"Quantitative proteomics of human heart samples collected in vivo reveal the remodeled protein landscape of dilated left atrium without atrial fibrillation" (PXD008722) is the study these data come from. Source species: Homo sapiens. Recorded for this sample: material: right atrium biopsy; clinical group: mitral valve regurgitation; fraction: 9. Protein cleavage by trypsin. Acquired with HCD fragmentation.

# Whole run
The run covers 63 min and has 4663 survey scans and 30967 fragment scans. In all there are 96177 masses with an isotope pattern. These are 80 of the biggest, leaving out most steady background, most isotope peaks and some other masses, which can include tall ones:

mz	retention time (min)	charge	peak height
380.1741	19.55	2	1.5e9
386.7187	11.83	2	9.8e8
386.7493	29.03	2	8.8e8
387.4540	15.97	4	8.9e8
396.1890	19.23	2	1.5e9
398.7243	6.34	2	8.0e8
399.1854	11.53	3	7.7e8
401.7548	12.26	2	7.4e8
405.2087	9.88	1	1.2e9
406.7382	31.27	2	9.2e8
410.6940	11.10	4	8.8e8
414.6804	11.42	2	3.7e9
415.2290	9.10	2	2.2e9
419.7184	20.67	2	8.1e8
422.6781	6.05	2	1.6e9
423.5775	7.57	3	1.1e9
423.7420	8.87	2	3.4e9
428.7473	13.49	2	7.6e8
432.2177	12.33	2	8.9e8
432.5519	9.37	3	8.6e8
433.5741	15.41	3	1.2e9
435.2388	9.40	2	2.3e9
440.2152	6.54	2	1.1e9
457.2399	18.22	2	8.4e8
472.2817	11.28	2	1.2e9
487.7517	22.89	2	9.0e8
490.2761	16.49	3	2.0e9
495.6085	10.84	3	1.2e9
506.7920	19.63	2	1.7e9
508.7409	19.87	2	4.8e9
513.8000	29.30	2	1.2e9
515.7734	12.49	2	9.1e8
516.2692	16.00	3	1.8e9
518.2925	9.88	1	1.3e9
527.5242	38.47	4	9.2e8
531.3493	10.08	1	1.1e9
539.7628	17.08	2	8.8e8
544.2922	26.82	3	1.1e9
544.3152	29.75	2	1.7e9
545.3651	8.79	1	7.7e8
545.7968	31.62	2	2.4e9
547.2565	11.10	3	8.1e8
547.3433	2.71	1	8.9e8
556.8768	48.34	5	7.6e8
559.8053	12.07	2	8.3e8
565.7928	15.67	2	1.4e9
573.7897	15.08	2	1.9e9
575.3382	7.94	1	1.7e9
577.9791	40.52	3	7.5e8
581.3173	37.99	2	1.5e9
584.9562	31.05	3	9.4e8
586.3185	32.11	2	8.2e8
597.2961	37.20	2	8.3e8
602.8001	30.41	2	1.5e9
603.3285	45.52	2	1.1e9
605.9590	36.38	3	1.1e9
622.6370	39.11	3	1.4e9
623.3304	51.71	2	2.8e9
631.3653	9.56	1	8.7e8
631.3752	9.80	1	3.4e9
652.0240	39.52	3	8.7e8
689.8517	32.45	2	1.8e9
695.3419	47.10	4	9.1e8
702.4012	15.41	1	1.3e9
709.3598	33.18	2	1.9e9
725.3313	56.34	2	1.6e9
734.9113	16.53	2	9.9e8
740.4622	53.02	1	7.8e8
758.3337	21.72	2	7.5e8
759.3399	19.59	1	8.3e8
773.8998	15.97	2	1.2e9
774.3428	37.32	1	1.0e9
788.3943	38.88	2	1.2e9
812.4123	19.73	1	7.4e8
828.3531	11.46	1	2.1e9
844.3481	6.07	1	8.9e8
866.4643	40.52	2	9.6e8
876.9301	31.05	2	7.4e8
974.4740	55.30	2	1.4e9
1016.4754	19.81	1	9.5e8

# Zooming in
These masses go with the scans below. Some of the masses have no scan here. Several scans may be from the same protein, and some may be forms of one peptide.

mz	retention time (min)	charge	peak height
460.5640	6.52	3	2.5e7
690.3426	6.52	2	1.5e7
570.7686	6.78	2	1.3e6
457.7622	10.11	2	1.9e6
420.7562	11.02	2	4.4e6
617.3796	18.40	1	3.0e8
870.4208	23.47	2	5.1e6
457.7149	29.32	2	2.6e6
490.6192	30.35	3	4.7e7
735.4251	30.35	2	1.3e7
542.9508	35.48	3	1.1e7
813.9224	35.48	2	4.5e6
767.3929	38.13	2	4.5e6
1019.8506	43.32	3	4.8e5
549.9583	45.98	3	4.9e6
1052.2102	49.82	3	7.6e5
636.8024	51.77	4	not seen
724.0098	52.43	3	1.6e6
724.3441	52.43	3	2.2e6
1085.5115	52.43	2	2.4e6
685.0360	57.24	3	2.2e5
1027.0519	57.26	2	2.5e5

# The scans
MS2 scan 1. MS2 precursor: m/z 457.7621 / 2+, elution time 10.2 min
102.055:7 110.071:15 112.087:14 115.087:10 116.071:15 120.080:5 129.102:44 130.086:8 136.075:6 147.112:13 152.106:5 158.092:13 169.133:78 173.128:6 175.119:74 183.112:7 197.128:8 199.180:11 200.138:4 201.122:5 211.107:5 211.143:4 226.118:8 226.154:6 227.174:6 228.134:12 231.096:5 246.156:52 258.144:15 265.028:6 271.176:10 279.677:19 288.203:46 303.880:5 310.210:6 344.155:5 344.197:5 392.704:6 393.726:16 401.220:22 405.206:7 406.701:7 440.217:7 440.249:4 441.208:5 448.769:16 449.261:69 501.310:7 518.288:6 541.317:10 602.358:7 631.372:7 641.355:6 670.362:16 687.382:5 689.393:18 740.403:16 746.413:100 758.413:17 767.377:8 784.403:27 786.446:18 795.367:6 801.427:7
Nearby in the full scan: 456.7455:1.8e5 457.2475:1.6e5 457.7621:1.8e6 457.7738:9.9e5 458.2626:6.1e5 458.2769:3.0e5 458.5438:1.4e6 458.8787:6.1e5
Possible identities:
  LNENRIR - tentative, 50%
  LNENLRR - tentative, 40%
The fragments do not clearly separate these candidates.
Source protein: Protein ELFN1 (ELFN1, P0C7U0), if the peptide is right
What each peak is (best match): y_1 175.119; y_2 288.203; y_6-NH3 784.403; y_6^2 401.220; y_4^2 279.677; y_5-NH3 670.362; b_6 740.403; immonium R-NH3 112.087; y_1-NH3 158.092; b_2 228.134; y_4-NH3 541.317; y_2-NH3 271.176; immonium E 102.055; y_6 801.427; y_6-NH3^2 392.704; b_2-NH3 211.107; y_5 687.382; y_5^2 344.197; a_2 200.138

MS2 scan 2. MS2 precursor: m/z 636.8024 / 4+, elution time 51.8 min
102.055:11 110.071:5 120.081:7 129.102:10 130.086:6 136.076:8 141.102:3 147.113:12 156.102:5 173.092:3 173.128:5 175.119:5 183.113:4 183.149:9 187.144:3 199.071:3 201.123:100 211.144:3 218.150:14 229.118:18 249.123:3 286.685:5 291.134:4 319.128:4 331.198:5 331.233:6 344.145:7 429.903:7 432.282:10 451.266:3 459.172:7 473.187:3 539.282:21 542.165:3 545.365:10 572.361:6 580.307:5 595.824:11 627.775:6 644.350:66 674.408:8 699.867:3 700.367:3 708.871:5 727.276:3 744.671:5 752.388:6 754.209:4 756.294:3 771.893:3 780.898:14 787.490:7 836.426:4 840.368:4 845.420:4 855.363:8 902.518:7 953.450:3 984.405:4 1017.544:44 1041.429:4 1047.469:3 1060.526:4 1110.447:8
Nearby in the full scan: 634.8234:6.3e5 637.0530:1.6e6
Possible identities:
  VTIHEC[+57.0215]DEGSEPLGFWDALGRR - firm, 99%
Source protein: Supervillin (SVIL, O95425)
What each peak is: b_2 201.123; y_11^2 644.350; y_9^2 539.282; y_14^2 780.898; y_10^2 595.824; immonium E 102.055; internal PL-CO 183.149; b_7 855.363; b_10-H2O 1110.447; immonium F 120.081; y_11^3 429.903; y_5 572.361; y_3^3 130.086; y_13^2 752.388; y_5^2 286.685; immonium H 110.071; b_5 580.307; y_1 175.119; y_12^2 708.871; a_2 173.128; b_2-H2O 183.113; y_9-NH3 1060.526; b_9 1041.429; y_15^2 845.420; b_8 984.405; y_12-H2O^2 M+1 700.367; internal HEC[+57.0215]D 542.165; y_18^2 1047.469; y_14-H2O^2 771.893; b_4 451.266; internal PL 211.144; y_12-H2O^2 699.867

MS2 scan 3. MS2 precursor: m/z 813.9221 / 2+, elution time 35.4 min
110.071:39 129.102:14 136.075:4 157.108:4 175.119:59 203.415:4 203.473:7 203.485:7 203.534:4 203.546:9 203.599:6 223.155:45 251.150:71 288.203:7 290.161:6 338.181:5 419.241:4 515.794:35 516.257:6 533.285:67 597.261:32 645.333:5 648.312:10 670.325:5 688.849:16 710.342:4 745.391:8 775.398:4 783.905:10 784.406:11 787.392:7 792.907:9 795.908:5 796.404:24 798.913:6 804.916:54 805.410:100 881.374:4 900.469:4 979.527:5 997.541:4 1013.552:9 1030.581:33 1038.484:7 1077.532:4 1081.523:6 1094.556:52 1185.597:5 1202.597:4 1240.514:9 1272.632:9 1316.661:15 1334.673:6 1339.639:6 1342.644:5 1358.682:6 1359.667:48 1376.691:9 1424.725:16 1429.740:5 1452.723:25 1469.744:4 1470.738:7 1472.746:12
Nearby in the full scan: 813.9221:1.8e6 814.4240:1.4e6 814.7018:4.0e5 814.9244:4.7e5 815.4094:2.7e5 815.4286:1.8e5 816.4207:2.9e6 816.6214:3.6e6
Possible identities:
  HLSSGDLLRDNMLR - firm, 99%
Source protein: GTP:AMP phosphotransferase AK3, mitochondrial (AK3, Q9UIJ7)
What each peak is: precursor-NH3^2 805.410; b_2 251.150; y_4 533.285; y_1 175.119; precursor-H2O^2 804.916; b_10 1094.556; y_12-NH3 1359.667; a_2 223.155; immonium H 110.071; y_8^2 515.794; y_8 1030.581; b_6 597.261; b_13 1452.723; a_13 1424.725; y_12^2 688.849; y_13-NH3 1472.746; y_5 648.312; y_8-NH3 1013.552; y_12 1376.691; y_11-NH3 1272.632; y_13^2 745.391; y_2 288.203; y_6-NH3 787.392; b_12 1339.639; y_12-H2O 1358.682; y_4-NH3 516.257; b_9 979.527; b_12^2 670.325; b_3 338.181; y_10-NH3 1185.597; y_11^2 645.333; y_3 419.241; y_7-NH3 900.469; b_7 710.342; b_10-NH3 1077.532; y_1-H2O 157.108

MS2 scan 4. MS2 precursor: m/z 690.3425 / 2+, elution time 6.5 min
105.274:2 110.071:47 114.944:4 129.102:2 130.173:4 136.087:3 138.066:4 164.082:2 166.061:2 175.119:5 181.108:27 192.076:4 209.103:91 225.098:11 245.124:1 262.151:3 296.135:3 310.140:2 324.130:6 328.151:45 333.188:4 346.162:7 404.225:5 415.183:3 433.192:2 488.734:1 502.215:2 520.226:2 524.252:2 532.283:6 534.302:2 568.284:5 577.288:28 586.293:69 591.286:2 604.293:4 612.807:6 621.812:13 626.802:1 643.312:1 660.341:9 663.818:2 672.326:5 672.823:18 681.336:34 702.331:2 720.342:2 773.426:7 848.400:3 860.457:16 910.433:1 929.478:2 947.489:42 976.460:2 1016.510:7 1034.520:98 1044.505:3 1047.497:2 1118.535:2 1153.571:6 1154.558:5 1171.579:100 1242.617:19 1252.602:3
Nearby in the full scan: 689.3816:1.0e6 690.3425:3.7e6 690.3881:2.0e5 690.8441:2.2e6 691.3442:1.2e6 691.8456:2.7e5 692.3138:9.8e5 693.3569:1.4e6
Possible identities:
  HAHSSSLQQAASR - firm, 99%
Source protein: Supervillin (SVIL, O95425)
What each peak is: y_11 1171.579; y_10 1034.520; b_2 209.103; y_11^2 586.293; immonium H 110.071; b_3-H2O 328.151; y_9 947.489; precursor-H2O^2 681.336; y_11-H2O^2 577.288; a_2 181.108; y_12 1242.617; y_8 860.457; y_12^2 621.812; internal HS 225.098; y_6 660.341; y_10-H2O 1016.510; y_7 773.426; b_3 346.162; y_12-H2O^2 612.807; y_11-H2O 1153.571; y_5 532.283; y_1 175.119; y_11-NH3 1154.558; y_4 404.225; y_3 333.188; internal AHS 296.135; y_2 262.151; b_8 848.400; b_4-H2O 415.183; b_4 433.192; y_9-H2O 929.478; b_7 720.342; b_11 1118.535; b_9 976.460; b_5-H2O 502.215; b_10^2 524.252; b_5 520.226; b_7-H2O 702.331; b_10 1047.497; b_9^2 488.734; y_2-NH3 245.124; y_6-NH3 643.312

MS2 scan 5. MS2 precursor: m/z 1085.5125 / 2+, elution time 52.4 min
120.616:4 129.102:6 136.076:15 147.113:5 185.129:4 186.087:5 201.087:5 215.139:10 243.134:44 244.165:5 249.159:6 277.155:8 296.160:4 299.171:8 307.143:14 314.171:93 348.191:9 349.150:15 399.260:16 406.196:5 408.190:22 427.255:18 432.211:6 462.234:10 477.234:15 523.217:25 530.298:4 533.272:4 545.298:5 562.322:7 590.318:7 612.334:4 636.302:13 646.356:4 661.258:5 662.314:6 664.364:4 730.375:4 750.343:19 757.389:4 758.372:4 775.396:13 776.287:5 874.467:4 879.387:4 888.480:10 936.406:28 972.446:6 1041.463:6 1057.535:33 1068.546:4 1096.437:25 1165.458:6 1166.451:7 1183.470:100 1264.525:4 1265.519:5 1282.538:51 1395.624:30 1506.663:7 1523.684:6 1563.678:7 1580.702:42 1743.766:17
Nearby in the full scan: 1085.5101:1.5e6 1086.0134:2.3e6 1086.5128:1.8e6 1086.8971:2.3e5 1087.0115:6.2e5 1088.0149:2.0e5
Possible identities:
  LEALYGQLVSC[+57.0215]GENLDTC[+57.0215]K - firm, 99%
Source protein: Fibronectin type III and SPRY domain-containing protein 2 (FSD2, A1L4K1)
What each peak is: y_10 1183.470; b_3 314.171; y_11 1282.538; b_2 243.134; y_14 1580.702; y_12 1395.624; y_8 936.406; y_9 1096.437; y_4 523.217; y_3 408.190; y_6 750.343; b_4 427.255; y_15 1743.766; a_4 399.260; internal YGQ 349.150; immonium Y 136.076; internal EALY 477.234; y_2 307.143; b_7 775.396; y_5 636.302; b_8 888.480; internal LYGQ 462.234; a_2 215.139; internal ALY 348.191; internal LY 277.155; internal GQL 299.171; y_13-NH3 1506.663; a_5 562.322; y_10-NH3 1166.451; y_14-NH3 1563.678; b_5 590.318; y_10-H2O 1165.458; y_1-H2O 129.102; internal LY-CO 249.159; y_13 1523.684; internal GQ 186.087; y_11-NH3 1265.519; internal EA 201.087; y_1 147.113; y_11-H2O 1264.525; b_7-NH3 758.372; internal AL 185.129; b_7-H2O 757.389; b_3-H2O 296.160; y_7 879.387

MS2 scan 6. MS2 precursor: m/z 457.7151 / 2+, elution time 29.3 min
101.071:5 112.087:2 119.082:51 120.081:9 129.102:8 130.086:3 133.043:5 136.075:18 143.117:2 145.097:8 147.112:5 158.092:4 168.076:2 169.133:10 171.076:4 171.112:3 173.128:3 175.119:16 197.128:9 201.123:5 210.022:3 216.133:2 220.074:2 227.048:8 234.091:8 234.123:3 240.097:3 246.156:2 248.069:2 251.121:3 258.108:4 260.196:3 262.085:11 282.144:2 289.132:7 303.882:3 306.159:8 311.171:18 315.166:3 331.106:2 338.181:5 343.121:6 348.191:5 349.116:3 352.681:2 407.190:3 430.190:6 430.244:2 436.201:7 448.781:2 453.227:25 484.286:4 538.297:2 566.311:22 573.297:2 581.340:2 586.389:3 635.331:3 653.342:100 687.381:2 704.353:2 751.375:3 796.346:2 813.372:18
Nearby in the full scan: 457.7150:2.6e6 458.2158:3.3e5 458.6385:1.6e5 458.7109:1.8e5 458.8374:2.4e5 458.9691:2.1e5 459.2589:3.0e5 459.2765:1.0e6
Possible identities:
  TC[+57.0215]SLFMR - firm, 99%
Source protein: Serrate RNA effector molecule homolog (SRRT, Q9BXP5)
What each peak is: y_5 653.342; y_3 453.227; y_4 566.311; y_6 813.372; y_1 175.119; b_2 262.085; immonium F 120.081; y_2 306.159; a_2 234.091; y_3-NH3 436.201; y_2-NH3 289.132; internal SL 201.123; immonium C(cam) 133.043; internal SLF 348.191; y_1-NH3 158.092; y_5-H2O 635.331; y_6^2 407.190; internal SL-CO 173.128; b_3 349.116; b_3-H2O 331.106; internal C[+57.0215]S-CO 220.074; y_6-NH3 796.346; internal C[+57.0215]S 248.069; immonium R-NH3 112.087

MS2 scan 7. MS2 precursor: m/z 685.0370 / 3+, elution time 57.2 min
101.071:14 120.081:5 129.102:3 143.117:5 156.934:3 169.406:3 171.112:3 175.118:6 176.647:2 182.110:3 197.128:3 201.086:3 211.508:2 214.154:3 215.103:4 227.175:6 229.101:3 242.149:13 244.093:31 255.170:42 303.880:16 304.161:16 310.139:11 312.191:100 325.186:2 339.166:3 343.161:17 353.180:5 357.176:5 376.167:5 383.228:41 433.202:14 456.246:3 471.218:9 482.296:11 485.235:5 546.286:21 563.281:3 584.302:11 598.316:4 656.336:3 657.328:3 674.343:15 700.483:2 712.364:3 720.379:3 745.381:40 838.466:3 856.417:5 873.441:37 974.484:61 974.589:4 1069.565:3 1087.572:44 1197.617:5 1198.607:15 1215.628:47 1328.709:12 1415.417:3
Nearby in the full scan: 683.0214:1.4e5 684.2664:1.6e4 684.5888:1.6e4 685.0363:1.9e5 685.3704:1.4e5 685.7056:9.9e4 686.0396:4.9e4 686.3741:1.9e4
Possible identities:
  [+27.9949]-IIGAVDQIQLTQAQLEER - good, 85%
Source protein: Caveolae-associated protein 1 (CAVIN1, Q6NZI2)
What each peak is: b_3 312.191; y_8 974.484; y_10 1215.628; y_9 1087.572; b_2 255.170; b_4 383.228; y_6 745.381; y_7 873.441; internal DQ 244.093; y_4 546.286; internal VDQ 343.161; y_2 304.161; y_5 674.343; y_10-NH3 1198.607; y_3 433.202; immonium Q 101.071; internal QI 242.149; y_11 1328.709; b_5 482.296; y_1 175.118; a_2 227.175; y_7-NH3 856.417; internal DQIQ 485.235; internal DQI 357.176; y_10-H2O 1197.617; internal IG-CO 143.117; internal VD 215.103; y_5-H2O 656.336; internal VDQI 456.246; internal QI-CO 214.154; y_9-H2O 1069.565; y_12-NH3^2 720.379; internal IG 171.112; b_8 838.466

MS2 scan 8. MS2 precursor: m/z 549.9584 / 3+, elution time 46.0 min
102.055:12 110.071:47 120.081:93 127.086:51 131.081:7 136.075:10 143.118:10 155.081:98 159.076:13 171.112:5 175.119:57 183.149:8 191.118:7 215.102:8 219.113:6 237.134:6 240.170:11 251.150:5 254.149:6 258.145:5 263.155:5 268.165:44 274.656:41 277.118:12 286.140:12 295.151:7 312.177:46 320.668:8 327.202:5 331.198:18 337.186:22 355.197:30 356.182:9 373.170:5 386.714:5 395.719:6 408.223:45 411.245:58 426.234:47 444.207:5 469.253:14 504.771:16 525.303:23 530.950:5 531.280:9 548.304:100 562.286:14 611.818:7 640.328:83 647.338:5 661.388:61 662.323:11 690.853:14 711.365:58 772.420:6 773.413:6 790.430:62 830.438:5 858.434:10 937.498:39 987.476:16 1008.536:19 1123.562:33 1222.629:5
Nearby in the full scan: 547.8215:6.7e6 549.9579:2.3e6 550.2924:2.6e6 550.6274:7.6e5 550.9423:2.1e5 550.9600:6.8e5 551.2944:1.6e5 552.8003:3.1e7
Possible identities:
  TGVAPDVFAENMKLR - fair, 65%
  TGVAPDVAFENMKLR - speculative, 15%
  TGVAPVDFAENMKLR - speculative, 10%
The order of two neighbouring residues is in doubt.
Source protein: Hydroxymethylglutaryl-CoA synthase, cytoplasmic (HMGCS1, Q01581), if the peptide is right
What each peak is (best match): immonium F 120.081; b_7 640.328; y_6 790.430; y_5 661.388; y_1 175.119; b_5 426.234; b_5-H2O 408.223; internal VAP 268.165; y_8 1008.536; y_5^2 331.198; y_8^2 504.771; b_10 987.476; b_2 159.076; immonium E 102.055; b_9 858.434; y_10^2 611.818; a_2 131.081; y_6-H2O 772.420; y_6-NH3 773.413; y_6^2 395.719; y_6-H2O^2 386.714; b_3 258.145; a_9 830.438; y_10 1222.629

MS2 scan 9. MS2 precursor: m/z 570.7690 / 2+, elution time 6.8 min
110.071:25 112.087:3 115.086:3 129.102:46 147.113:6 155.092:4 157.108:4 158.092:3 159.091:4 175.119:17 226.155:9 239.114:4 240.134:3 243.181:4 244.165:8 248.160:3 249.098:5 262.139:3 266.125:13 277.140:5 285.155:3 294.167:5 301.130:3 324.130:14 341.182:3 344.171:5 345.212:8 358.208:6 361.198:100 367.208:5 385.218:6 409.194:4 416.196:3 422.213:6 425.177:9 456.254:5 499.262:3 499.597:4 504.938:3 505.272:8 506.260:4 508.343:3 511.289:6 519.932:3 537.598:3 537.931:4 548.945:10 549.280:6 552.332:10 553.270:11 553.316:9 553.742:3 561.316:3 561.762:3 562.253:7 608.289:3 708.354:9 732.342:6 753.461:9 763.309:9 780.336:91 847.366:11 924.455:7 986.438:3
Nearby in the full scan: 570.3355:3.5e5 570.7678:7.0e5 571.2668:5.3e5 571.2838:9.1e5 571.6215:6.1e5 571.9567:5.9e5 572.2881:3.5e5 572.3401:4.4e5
Possible identities:
  HRDAQGDWR - firm, 99%
Source protein: Coiled-coil domain-containing protein 9B (CCDC9B, Q6ZUT6)
What each peak is: y_2 361.198; b_7 780.336; immonium H 110.071; y_1 175.119; y_7 847.366; b_7-NH3 763.309; precursor-NH3^2 562.253; y_6 732.342; b_2-NH3 277.140; b_2 294.167; y_2-NH3 344.171; b_3 409.194; immonium W 159.091; y_1-H2O 157.108; precursor-H2O^2 561.762; immonium R-NH3 112.087; y_8-NH3 986.438; b_5 608.289; y_1-NH3 158.092

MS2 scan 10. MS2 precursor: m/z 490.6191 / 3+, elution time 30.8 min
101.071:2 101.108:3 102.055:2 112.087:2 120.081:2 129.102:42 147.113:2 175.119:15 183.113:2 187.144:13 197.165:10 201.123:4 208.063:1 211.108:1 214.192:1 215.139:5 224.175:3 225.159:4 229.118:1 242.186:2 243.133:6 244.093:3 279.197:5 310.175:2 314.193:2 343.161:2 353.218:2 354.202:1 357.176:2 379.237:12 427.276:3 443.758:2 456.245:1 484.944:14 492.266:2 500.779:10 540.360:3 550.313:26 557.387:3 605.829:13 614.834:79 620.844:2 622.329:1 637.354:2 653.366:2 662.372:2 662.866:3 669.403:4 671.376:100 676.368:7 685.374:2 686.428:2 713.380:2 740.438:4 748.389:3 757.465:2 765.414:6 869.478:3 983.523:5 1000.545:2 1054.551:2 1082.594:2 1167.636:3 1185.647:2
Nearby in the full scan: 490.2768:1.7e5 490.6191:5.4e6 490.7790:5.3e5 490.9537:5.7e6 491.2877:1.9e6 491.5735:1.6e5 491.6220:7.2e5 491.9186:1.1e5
Possible identities:
  KLEVNEAELLRR - firm, 99%
Source protein: Caveolae-associated protein 1 (CAVIN1, Q6NZI2)
What each peak is: y_11^2 671.376; y_10^2 614.834; y_9^2 550.313; y_1 175.119; precursor-NH3^3 484.944; y_10-H2O^2 605.829; y_6^2 379.237; y_8^2 500.779; internal LE 243.133; y_8-NH3 983.523; internal LE-CO 215.139; y_4^2 279.197; y_5-NH3 669.403; y_6-NH3 740.438; internal EV-CO 201.123; b_2-NH3 225.159; y_4 557.387; internal NE 244.093; y_4-NH3 540.360; y_3-NH3 427.276; y_11-NH3^2 662.866; b_2-H2O 224.175; a_1 101.108; y_7-NH3 869.478; y_9-NH3 1082.594; immonium R-NH3 112.087; b_2 242.186; immonium E 102.055; y_6 757.465; y_8-NH3^2 492.266; y_2-NH3 314.193; y_7^2 443.758; y_11-H2O^2 662.372; internal EVN 343.161; b_6 713.380; y_5 686.428; y_8 1000.545; b_3-H2O 353.218; a_2 214.192; b_3-NH3 354.202; internal EV-H2O 211.108; internal LEVN 456.245; internal EV 229.118

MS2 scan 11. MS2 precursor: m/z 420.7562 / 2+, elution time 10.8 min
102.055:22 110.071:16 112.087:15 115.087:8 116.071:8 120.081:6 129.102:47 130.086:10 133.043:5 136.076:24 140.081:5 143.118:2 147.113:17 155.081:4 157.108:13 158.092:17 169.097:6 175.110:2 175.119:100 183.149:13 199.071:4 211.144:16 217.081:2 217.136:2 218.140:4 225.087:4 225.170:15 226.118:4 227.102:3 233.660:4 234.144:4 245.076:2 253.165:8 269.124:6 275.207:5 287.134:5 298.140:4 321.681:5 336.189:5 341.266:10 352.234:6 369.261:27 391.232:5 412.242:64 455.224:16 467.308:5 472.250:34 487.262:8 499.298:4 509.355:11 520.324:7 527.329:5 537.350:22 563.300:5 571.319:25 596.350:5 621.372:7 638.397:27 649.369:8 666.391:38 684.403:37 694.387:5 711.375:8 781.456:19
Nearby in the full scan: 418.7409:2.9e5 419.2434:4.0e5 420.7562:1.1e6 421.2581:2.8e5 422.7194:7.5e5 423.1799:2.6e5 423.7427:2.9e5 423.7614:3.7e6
Possible identities:
  RLVPAER - firm, 99%
Source protein: Caveolae-associated protein 1 (CAVIN1, Q6NZI2)
What each peak is: y_1 175.119; precursor-NH3^2 412.242; b_6 666.391; y_6 684.403; y_4 472.250; b_3 369.261; a_6 638.397; y_5 571.319; b_5 537.350; immonium E 102.055; y_1-NH3 158.092; y_4-NH3 455.224; immonium R-NH3 112.087; y_1-H2O 157.108; a_5 509.355; a_3 341.266; b_6-NH3 649.369; b_2-NH3 253.165; b_5-NH3 520.324; internal PA 169.097; b_3-NH3 352.234; y_2-NH3 287.134; internal PAE 298.140; b_4^2 233.660

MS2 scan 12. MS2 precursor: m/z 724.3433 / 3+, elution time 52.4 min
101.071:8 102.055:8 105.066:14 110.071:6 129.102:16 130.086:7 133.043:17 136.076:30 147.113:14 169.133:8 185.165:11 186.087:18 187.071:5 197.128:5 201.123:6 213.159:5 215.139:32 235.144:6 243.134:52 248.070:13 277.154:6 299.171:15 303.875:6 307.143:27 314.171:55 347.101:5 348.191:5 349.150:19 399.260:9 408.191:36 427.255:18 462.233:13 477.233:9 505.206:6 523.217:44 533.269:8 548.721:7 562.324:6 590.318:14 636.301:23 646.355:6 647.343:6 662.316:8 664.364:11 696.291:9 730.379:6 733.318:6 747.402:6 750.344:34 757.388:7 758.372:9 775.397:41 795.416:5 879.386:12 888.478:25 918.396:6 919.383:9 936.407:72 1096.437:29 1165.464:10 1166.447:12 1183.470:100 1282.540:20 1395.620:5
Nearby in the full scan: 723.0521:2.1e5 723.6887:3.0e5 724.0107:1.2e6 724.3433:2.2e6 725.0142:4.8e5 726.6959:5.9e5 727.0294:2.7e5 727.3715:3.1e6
Possible identities:
  LEALYGQLVSC[+57.0215]GENLDTC[+57.0215]K isolated at M+1 - firm, 99%
Source protein: Fibronectin type III and SPRY domain-containing protein 2 (FSD2, A1L4K1)
What each peak is: y_10 1183.470; y_8 936.407; b_3 314.171; b_2 243.134; y_4 523.217; b_7 775.397; y_3 408.191; y_6 750.344; a_2 215.139; immonium Y 136.076; y_9 1096.437; y_2 307.143; b_8 888.478; y_5 636.301; y_11 1282.540; internal YGQ 349.150; internal GQ 186.087; b_4 427.255; immonium C(cam) 133.043; y_1-H2O 129.102; internal GQL 299.171; y_1 147.113; b_5 590.318; internal LYGQ 462.233; internal SC[+57.0215] 248.070; y_10-NH3 1166.447; y_7 879.386; internal LV-CO 185.165; y_10-H2O 1165.464; y_8-NH3 919.383; internal EALY 477.233; b_7-NH3 758.372; a_4 399.260; immonium Q 101.071; immonium E 102.055; y_9^2 548.721; b_7-H2O 757.388; y_1-NH3 130.086; b_6 647.343; a_5 562.324; y_6-NH3 733.318; y_4-H2O 505.206; y_8-H2O 918.396; a_7 747.402; internal LY 277.154; internal C[+57.0215]GE 347.101; y_12 1395.620; internal ALY 348.191; internal LV 213.159; internal GE 187.071

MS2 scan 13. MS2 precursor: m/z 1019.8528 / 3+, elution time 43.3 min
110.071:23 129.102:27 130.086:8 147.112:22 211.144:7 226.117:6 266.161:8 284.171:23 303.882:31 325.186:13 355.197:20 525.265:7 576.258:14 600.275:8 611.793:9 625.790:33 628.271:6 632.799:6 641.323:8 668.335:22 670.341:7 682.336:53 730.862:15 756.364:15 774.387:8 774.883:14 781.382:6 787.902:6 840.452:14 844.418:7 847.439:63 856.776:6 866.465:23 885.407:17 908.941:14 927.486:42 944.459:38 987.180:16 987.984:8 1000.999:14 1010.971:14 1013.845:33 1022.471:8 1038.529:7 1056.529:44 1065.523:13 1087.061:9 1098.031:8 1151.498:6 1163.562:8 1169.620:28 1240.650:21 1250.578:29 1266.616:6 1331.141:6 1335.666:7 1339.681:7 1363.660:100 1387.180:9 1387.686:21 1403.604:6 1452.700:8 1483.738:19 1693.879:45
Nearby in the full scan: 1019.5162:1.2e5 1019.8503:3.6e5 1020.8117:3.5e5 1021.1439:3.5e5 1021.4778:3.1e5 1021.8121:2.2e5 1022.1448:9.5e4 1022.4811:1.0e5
Possible identities:
  VFDEHKEHEVIPLNEALESAKDEIHK isolated at M+1 - firm, 99%
Source protein: Fibronectin type III and SPRY domain-containing protein 2 (FSD2, A1L4K1)
What each peak is: b_11 1363.660; y_15^2 847.439; b_11^2 682.336; y_15 1693.879; y_9 1056.529; y_8 927.486; b_16^2 944.459; b_10^2 625.790; precursor-NH3^3 1013.845; b_10 1250.578; y_10 1169.620; y_1-H2O 129.102; immonium H 110.071; y_2 284.171; y_1 147.112; y_11 1240.650; b_24^2 M+1 1387.686; y_13 1483.738; b_7 885.407; b_12^2 730.862; b_6 756.364; b_17^2 1000.999; y_7 840.452; b_15^2 908.941; b_9^2 576.258; b_18^2 1065.523; internal PLN 325.186; b_24^2 1387.180; y_1-NH3 130.086; y_5 641.323; a_5 600.275; y_2-H2O 266.161; b_8 1022.471; internal IP 211.144; y_23-NH3^2 1339.681; y_9-H2O 1038.529; internal PLNEA 525.265; a_11 1335.666; b_14^2 844.418; b_5 628.271; b_9 1151.498

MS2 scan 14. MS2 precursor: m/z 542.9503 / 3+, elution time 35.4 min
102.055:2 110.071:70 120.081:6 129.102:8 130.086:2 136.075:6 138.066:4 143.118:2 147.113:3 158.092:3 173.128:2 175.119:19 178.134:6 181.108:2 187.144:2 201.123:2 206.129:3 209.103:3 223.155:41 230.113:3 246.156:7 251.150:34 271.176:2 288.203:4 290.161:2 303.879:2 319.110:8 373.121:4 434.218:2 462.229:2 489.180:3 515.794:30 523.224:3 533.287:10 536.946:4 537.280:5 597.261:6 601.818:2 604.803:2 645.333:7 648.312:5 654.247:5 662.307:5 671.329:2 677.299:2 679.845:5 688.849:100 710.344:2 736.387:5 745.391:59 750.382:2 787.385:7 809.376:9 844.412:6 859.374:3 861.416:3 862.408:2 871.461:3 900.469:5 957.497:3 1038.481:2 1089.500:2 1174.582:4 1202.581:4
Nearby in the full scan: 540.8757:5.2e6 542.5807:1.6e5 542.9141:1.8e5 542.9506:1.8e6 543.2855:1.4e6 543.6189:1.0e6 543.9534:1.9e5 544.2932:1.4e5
The same neutral mass as scan 3, in a different charge state and at about the same time. The peaks in common include scan 3's y_1, y_2, y_4, y_5, y_8^2, y_11^2, y_12^2 and y_13^2.
Possible identities:
  HLSSGDLLRDNMLR - firm, 99%
Source protein: GTP:AMP phosphotransferase AK3, mitochondrial (AK3, Q9UIJ7)
What each peak is: y_12^2 688.849; immonium H 110.071; y_13^2 745.391; a_2 223.155; b_2 251.150; y_8^2 515.794; y_1 175.119; y_4 533.287; y_11^2 645.333; y_6-NH3 787.385; b_6 597.261; y_5 648.312; y_12-H2O^2 679.845; y_7-NH3 900.469; precursor-NH3^3 537.280; y_13-H2O^2 736.387; precursor-H2O^3 536.946; y_2 288.203; y_1-NH3 158.092; internal LS 201.123; b_11^2 604.803; b_7 710.344; internal LS-CO 173.128; y_2-NH3 271.176; y_10^2 601.818

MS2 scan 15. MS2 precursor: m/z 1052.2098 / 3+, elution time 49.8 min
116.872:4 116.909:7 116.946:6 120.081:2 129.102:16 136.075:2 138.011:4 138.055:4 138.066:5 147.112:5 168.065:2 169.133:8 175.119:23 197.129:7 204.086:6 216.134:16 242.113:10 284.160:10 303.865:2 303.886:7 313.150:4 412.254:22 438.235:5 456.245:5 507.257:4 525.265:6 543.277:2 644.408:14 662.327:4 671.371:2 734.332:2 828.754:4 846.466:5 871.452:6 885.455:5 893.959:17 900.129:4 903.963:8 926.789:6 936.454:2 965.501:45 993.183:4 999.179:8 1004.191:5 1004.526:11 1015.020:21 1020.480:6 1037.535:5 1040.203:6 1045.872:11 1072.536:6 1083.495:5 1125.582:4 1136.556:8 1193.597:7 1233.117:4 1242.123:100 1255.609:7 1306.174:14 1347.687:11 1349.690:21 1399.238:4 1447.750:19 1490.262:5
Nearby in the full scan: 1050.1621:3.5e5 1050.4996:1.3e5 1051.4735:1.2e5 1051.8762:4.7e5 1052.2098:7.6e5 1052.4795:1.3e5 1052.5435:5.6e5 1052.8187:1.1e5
Possible identities:
  GTTPVSKPLEDIEARPDMQLESDLKLDR isolated at M+1 - good, 90%
Source protein: Supervillin (SVIL, O95425)
What each peak is: y_21^2 1242.123; y_25^3 965.501; y_1 175.119; internal PVSK 412.254; y_17^2 1015.020; y_23^2 1349.690; y_25^2 1447.750; y_15^2 893.959; internal SK 216.134; y_5 644.408; y_22^2 1306.174; y_11 1347.687; precursor-H2O^3 1045.872; b_3-H2O 242.113; internal PVS 284.160; y_26^3 999.179; internal PV-CO 169.133; b_17^2 903.963; internal PV 197.129; y_20^2 1193.597; b_23^2 1255.609; y_18^2 1072.536; b_6-H2O 525.265; y_7 846.466; b_27^2 1490.262; b_5-H2O 438.235; b_5 456.245; y_21-H2O^2 1233.117; b_11 1125.582; b_6 543.277; b_7 671.371

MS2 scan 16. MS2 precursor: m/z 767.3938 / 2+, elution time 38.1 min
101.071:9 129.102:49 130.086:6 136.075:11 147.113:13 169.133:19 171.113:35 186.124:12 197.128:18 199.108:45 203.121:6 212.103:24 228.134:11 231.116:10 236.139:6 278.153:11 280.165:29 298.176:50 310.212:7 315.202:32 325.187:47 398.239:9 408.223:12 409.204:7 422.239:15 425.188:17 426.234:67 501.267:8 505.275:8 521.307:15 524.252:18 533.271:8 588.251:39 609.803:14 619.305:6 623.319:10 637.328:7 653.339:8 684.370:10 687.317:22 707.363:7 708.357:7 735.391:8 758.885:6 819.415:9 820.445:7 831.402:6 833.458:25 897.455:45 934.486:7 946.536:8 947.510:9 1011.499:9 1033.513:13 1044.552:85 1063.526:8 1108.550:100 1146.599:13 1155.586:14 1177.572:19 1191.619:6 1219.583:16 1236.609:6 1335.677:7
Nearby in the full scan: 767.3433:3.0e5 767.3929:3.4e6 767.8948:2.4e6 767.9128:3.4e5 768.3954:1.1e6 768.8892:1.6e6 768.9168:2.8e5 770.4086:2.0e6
Possible identities:
  TPVQPNPIVYM[+15.9949]MK - good, 90%
  TPVQPNPIVYMM[+15.9949]K - speculative, 5%
The fragments leave the site open.
Source protein: NADH dehydrogenase [ubiquinone] 1 beta subcomplex subunit 10 (NDUFB10, O96000)
What each peak is (best match): y_9 1108.550; y_9-CH4SO 1044.552; b_4 426.234; b_3 298.176; y_1-H2O 129.102; internal PVQ 325.187; y_7 897.455; b_2 199.108; y_4 588.251; a_2 171.113; b_3-H2O 280.165; y_7-CH4SO 833.458; internal PN 212.103; y_5 687.317; internal PV-CO 169.133; internal PV 197.128; y_4-CH4SO 524.252; y_3 425.188; y_10-NH3 1219.583; internal PVQP 422.239; internal PNPIV 521.307; y_1 147.113; b_4-H2O 408.223; internal VQ 228.134; y_2 278.153; immonium Y 136.075; y_5-CH4SO 623.319; internal PNPIVY 684.370; immonium Q 101.071; a_4 398.239; y_8 1011.499; b_9 946.536; b_5-H2O 505.275; precursor-CH4SO^2 735.391; b_6 637.328; y_11 1335.677; internal PIV 310.212; b_4-NH3 409.204; y_12-NH3^2 708.357; y_10 1236.609; precursor-NH3^2 758.885; y_1-NH3 130.086

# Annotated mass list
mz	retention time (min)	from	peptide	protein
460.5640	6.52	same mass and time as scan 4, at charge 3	HAHSSSLQQAASR	SVIL
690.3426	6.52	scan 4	HAHSSSLQQAASR	SVIL
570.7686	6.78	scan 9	HRDAQGDWR	CCDC9B
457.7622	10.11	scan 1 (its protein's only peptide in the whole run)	LNENRIR (uncertain)	ELFN1, if the peptide is right (rests on one peptide)
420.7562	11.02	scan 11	RLVPAER	CAVIN1
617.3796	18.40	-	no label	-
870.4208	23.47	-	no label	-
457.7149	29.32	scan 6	TC[+57.0215]SLFMR	SRRT
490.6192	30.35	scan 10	KLEVNEAELLRR	CAVIN1
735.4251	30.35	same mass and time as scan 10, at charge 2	KLEVNEAELLRR	CAVIN1
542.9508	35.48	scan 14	HLSSGDLLRDNMLR	AK3
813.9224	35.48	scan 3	HLSSGDLLRDNMLR	AK3
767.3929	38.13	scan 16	TPVQPNPIVYM[+15.9949]MK (site uncertain)	NDUFB10
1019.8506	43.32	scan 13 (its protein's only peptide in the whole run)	VFDEHKEHEVIPLNEALESAKDEIHK isolated at M+1	FSD2 (rests on one peptide)
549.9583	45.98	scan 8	TGVAPDVFAENMKLR (uncertain)	HMGCS1, if the peptide is right
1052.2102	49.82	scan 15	GTTPVSKPLEDIEARPDMQLESDLKLDR isolated at M+1	SVIL
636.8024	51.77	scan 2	VTIHEC[+57.0215]DEGSEPLGFWDALGRR	SVIL
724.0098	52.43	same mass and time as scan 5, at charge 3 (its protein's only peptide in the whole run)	LEALYGQLVSC[+57.0215]GENLDTC[+57.0215]K	FSD2 (rests on one peptide)
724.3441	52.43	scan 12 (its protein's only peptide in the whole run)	LEALYGQLVSC[+57.0215]GENLDTC[+57.0215]K isolated at M+1	FSD2 (rests on one peptide)
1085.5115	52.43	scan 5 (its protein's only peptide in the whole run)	LEALYGQLVSC[+57.0215]GENLDTC[+57.0215]K	FSD2 (rests on one peptide)
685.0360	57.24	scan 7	[+27.9949]-IIGAVDQIQLTQAQLEER	CAVIN1
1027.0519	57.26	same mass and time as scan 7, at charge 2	[+27.9949]-IIGAVDQIQLTQAQLEER	CAVIN1

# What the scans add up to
- Scans 2, 4 and 15: 3 peptides of Supervillin (SVIL, O95425). These scans cover residues 248-260, 1242-1269 and 1961-1982 of its 2214 residues.
- Scans 5, 12 and 13: 2 peptides of Fibronectin type III and SPRY domain-containing protein 2 (FSD2, A1L4K1). These scans cover residues 193-218 and 285-303 of its 749 residues.
- Scans 7, 10 and 11: 3 peptides of Caveolae-associated protein 1 (CAVIN1, Q6NZI2). These scans cover residues 61-78, 137-148 and 280-286 of its 390 residues.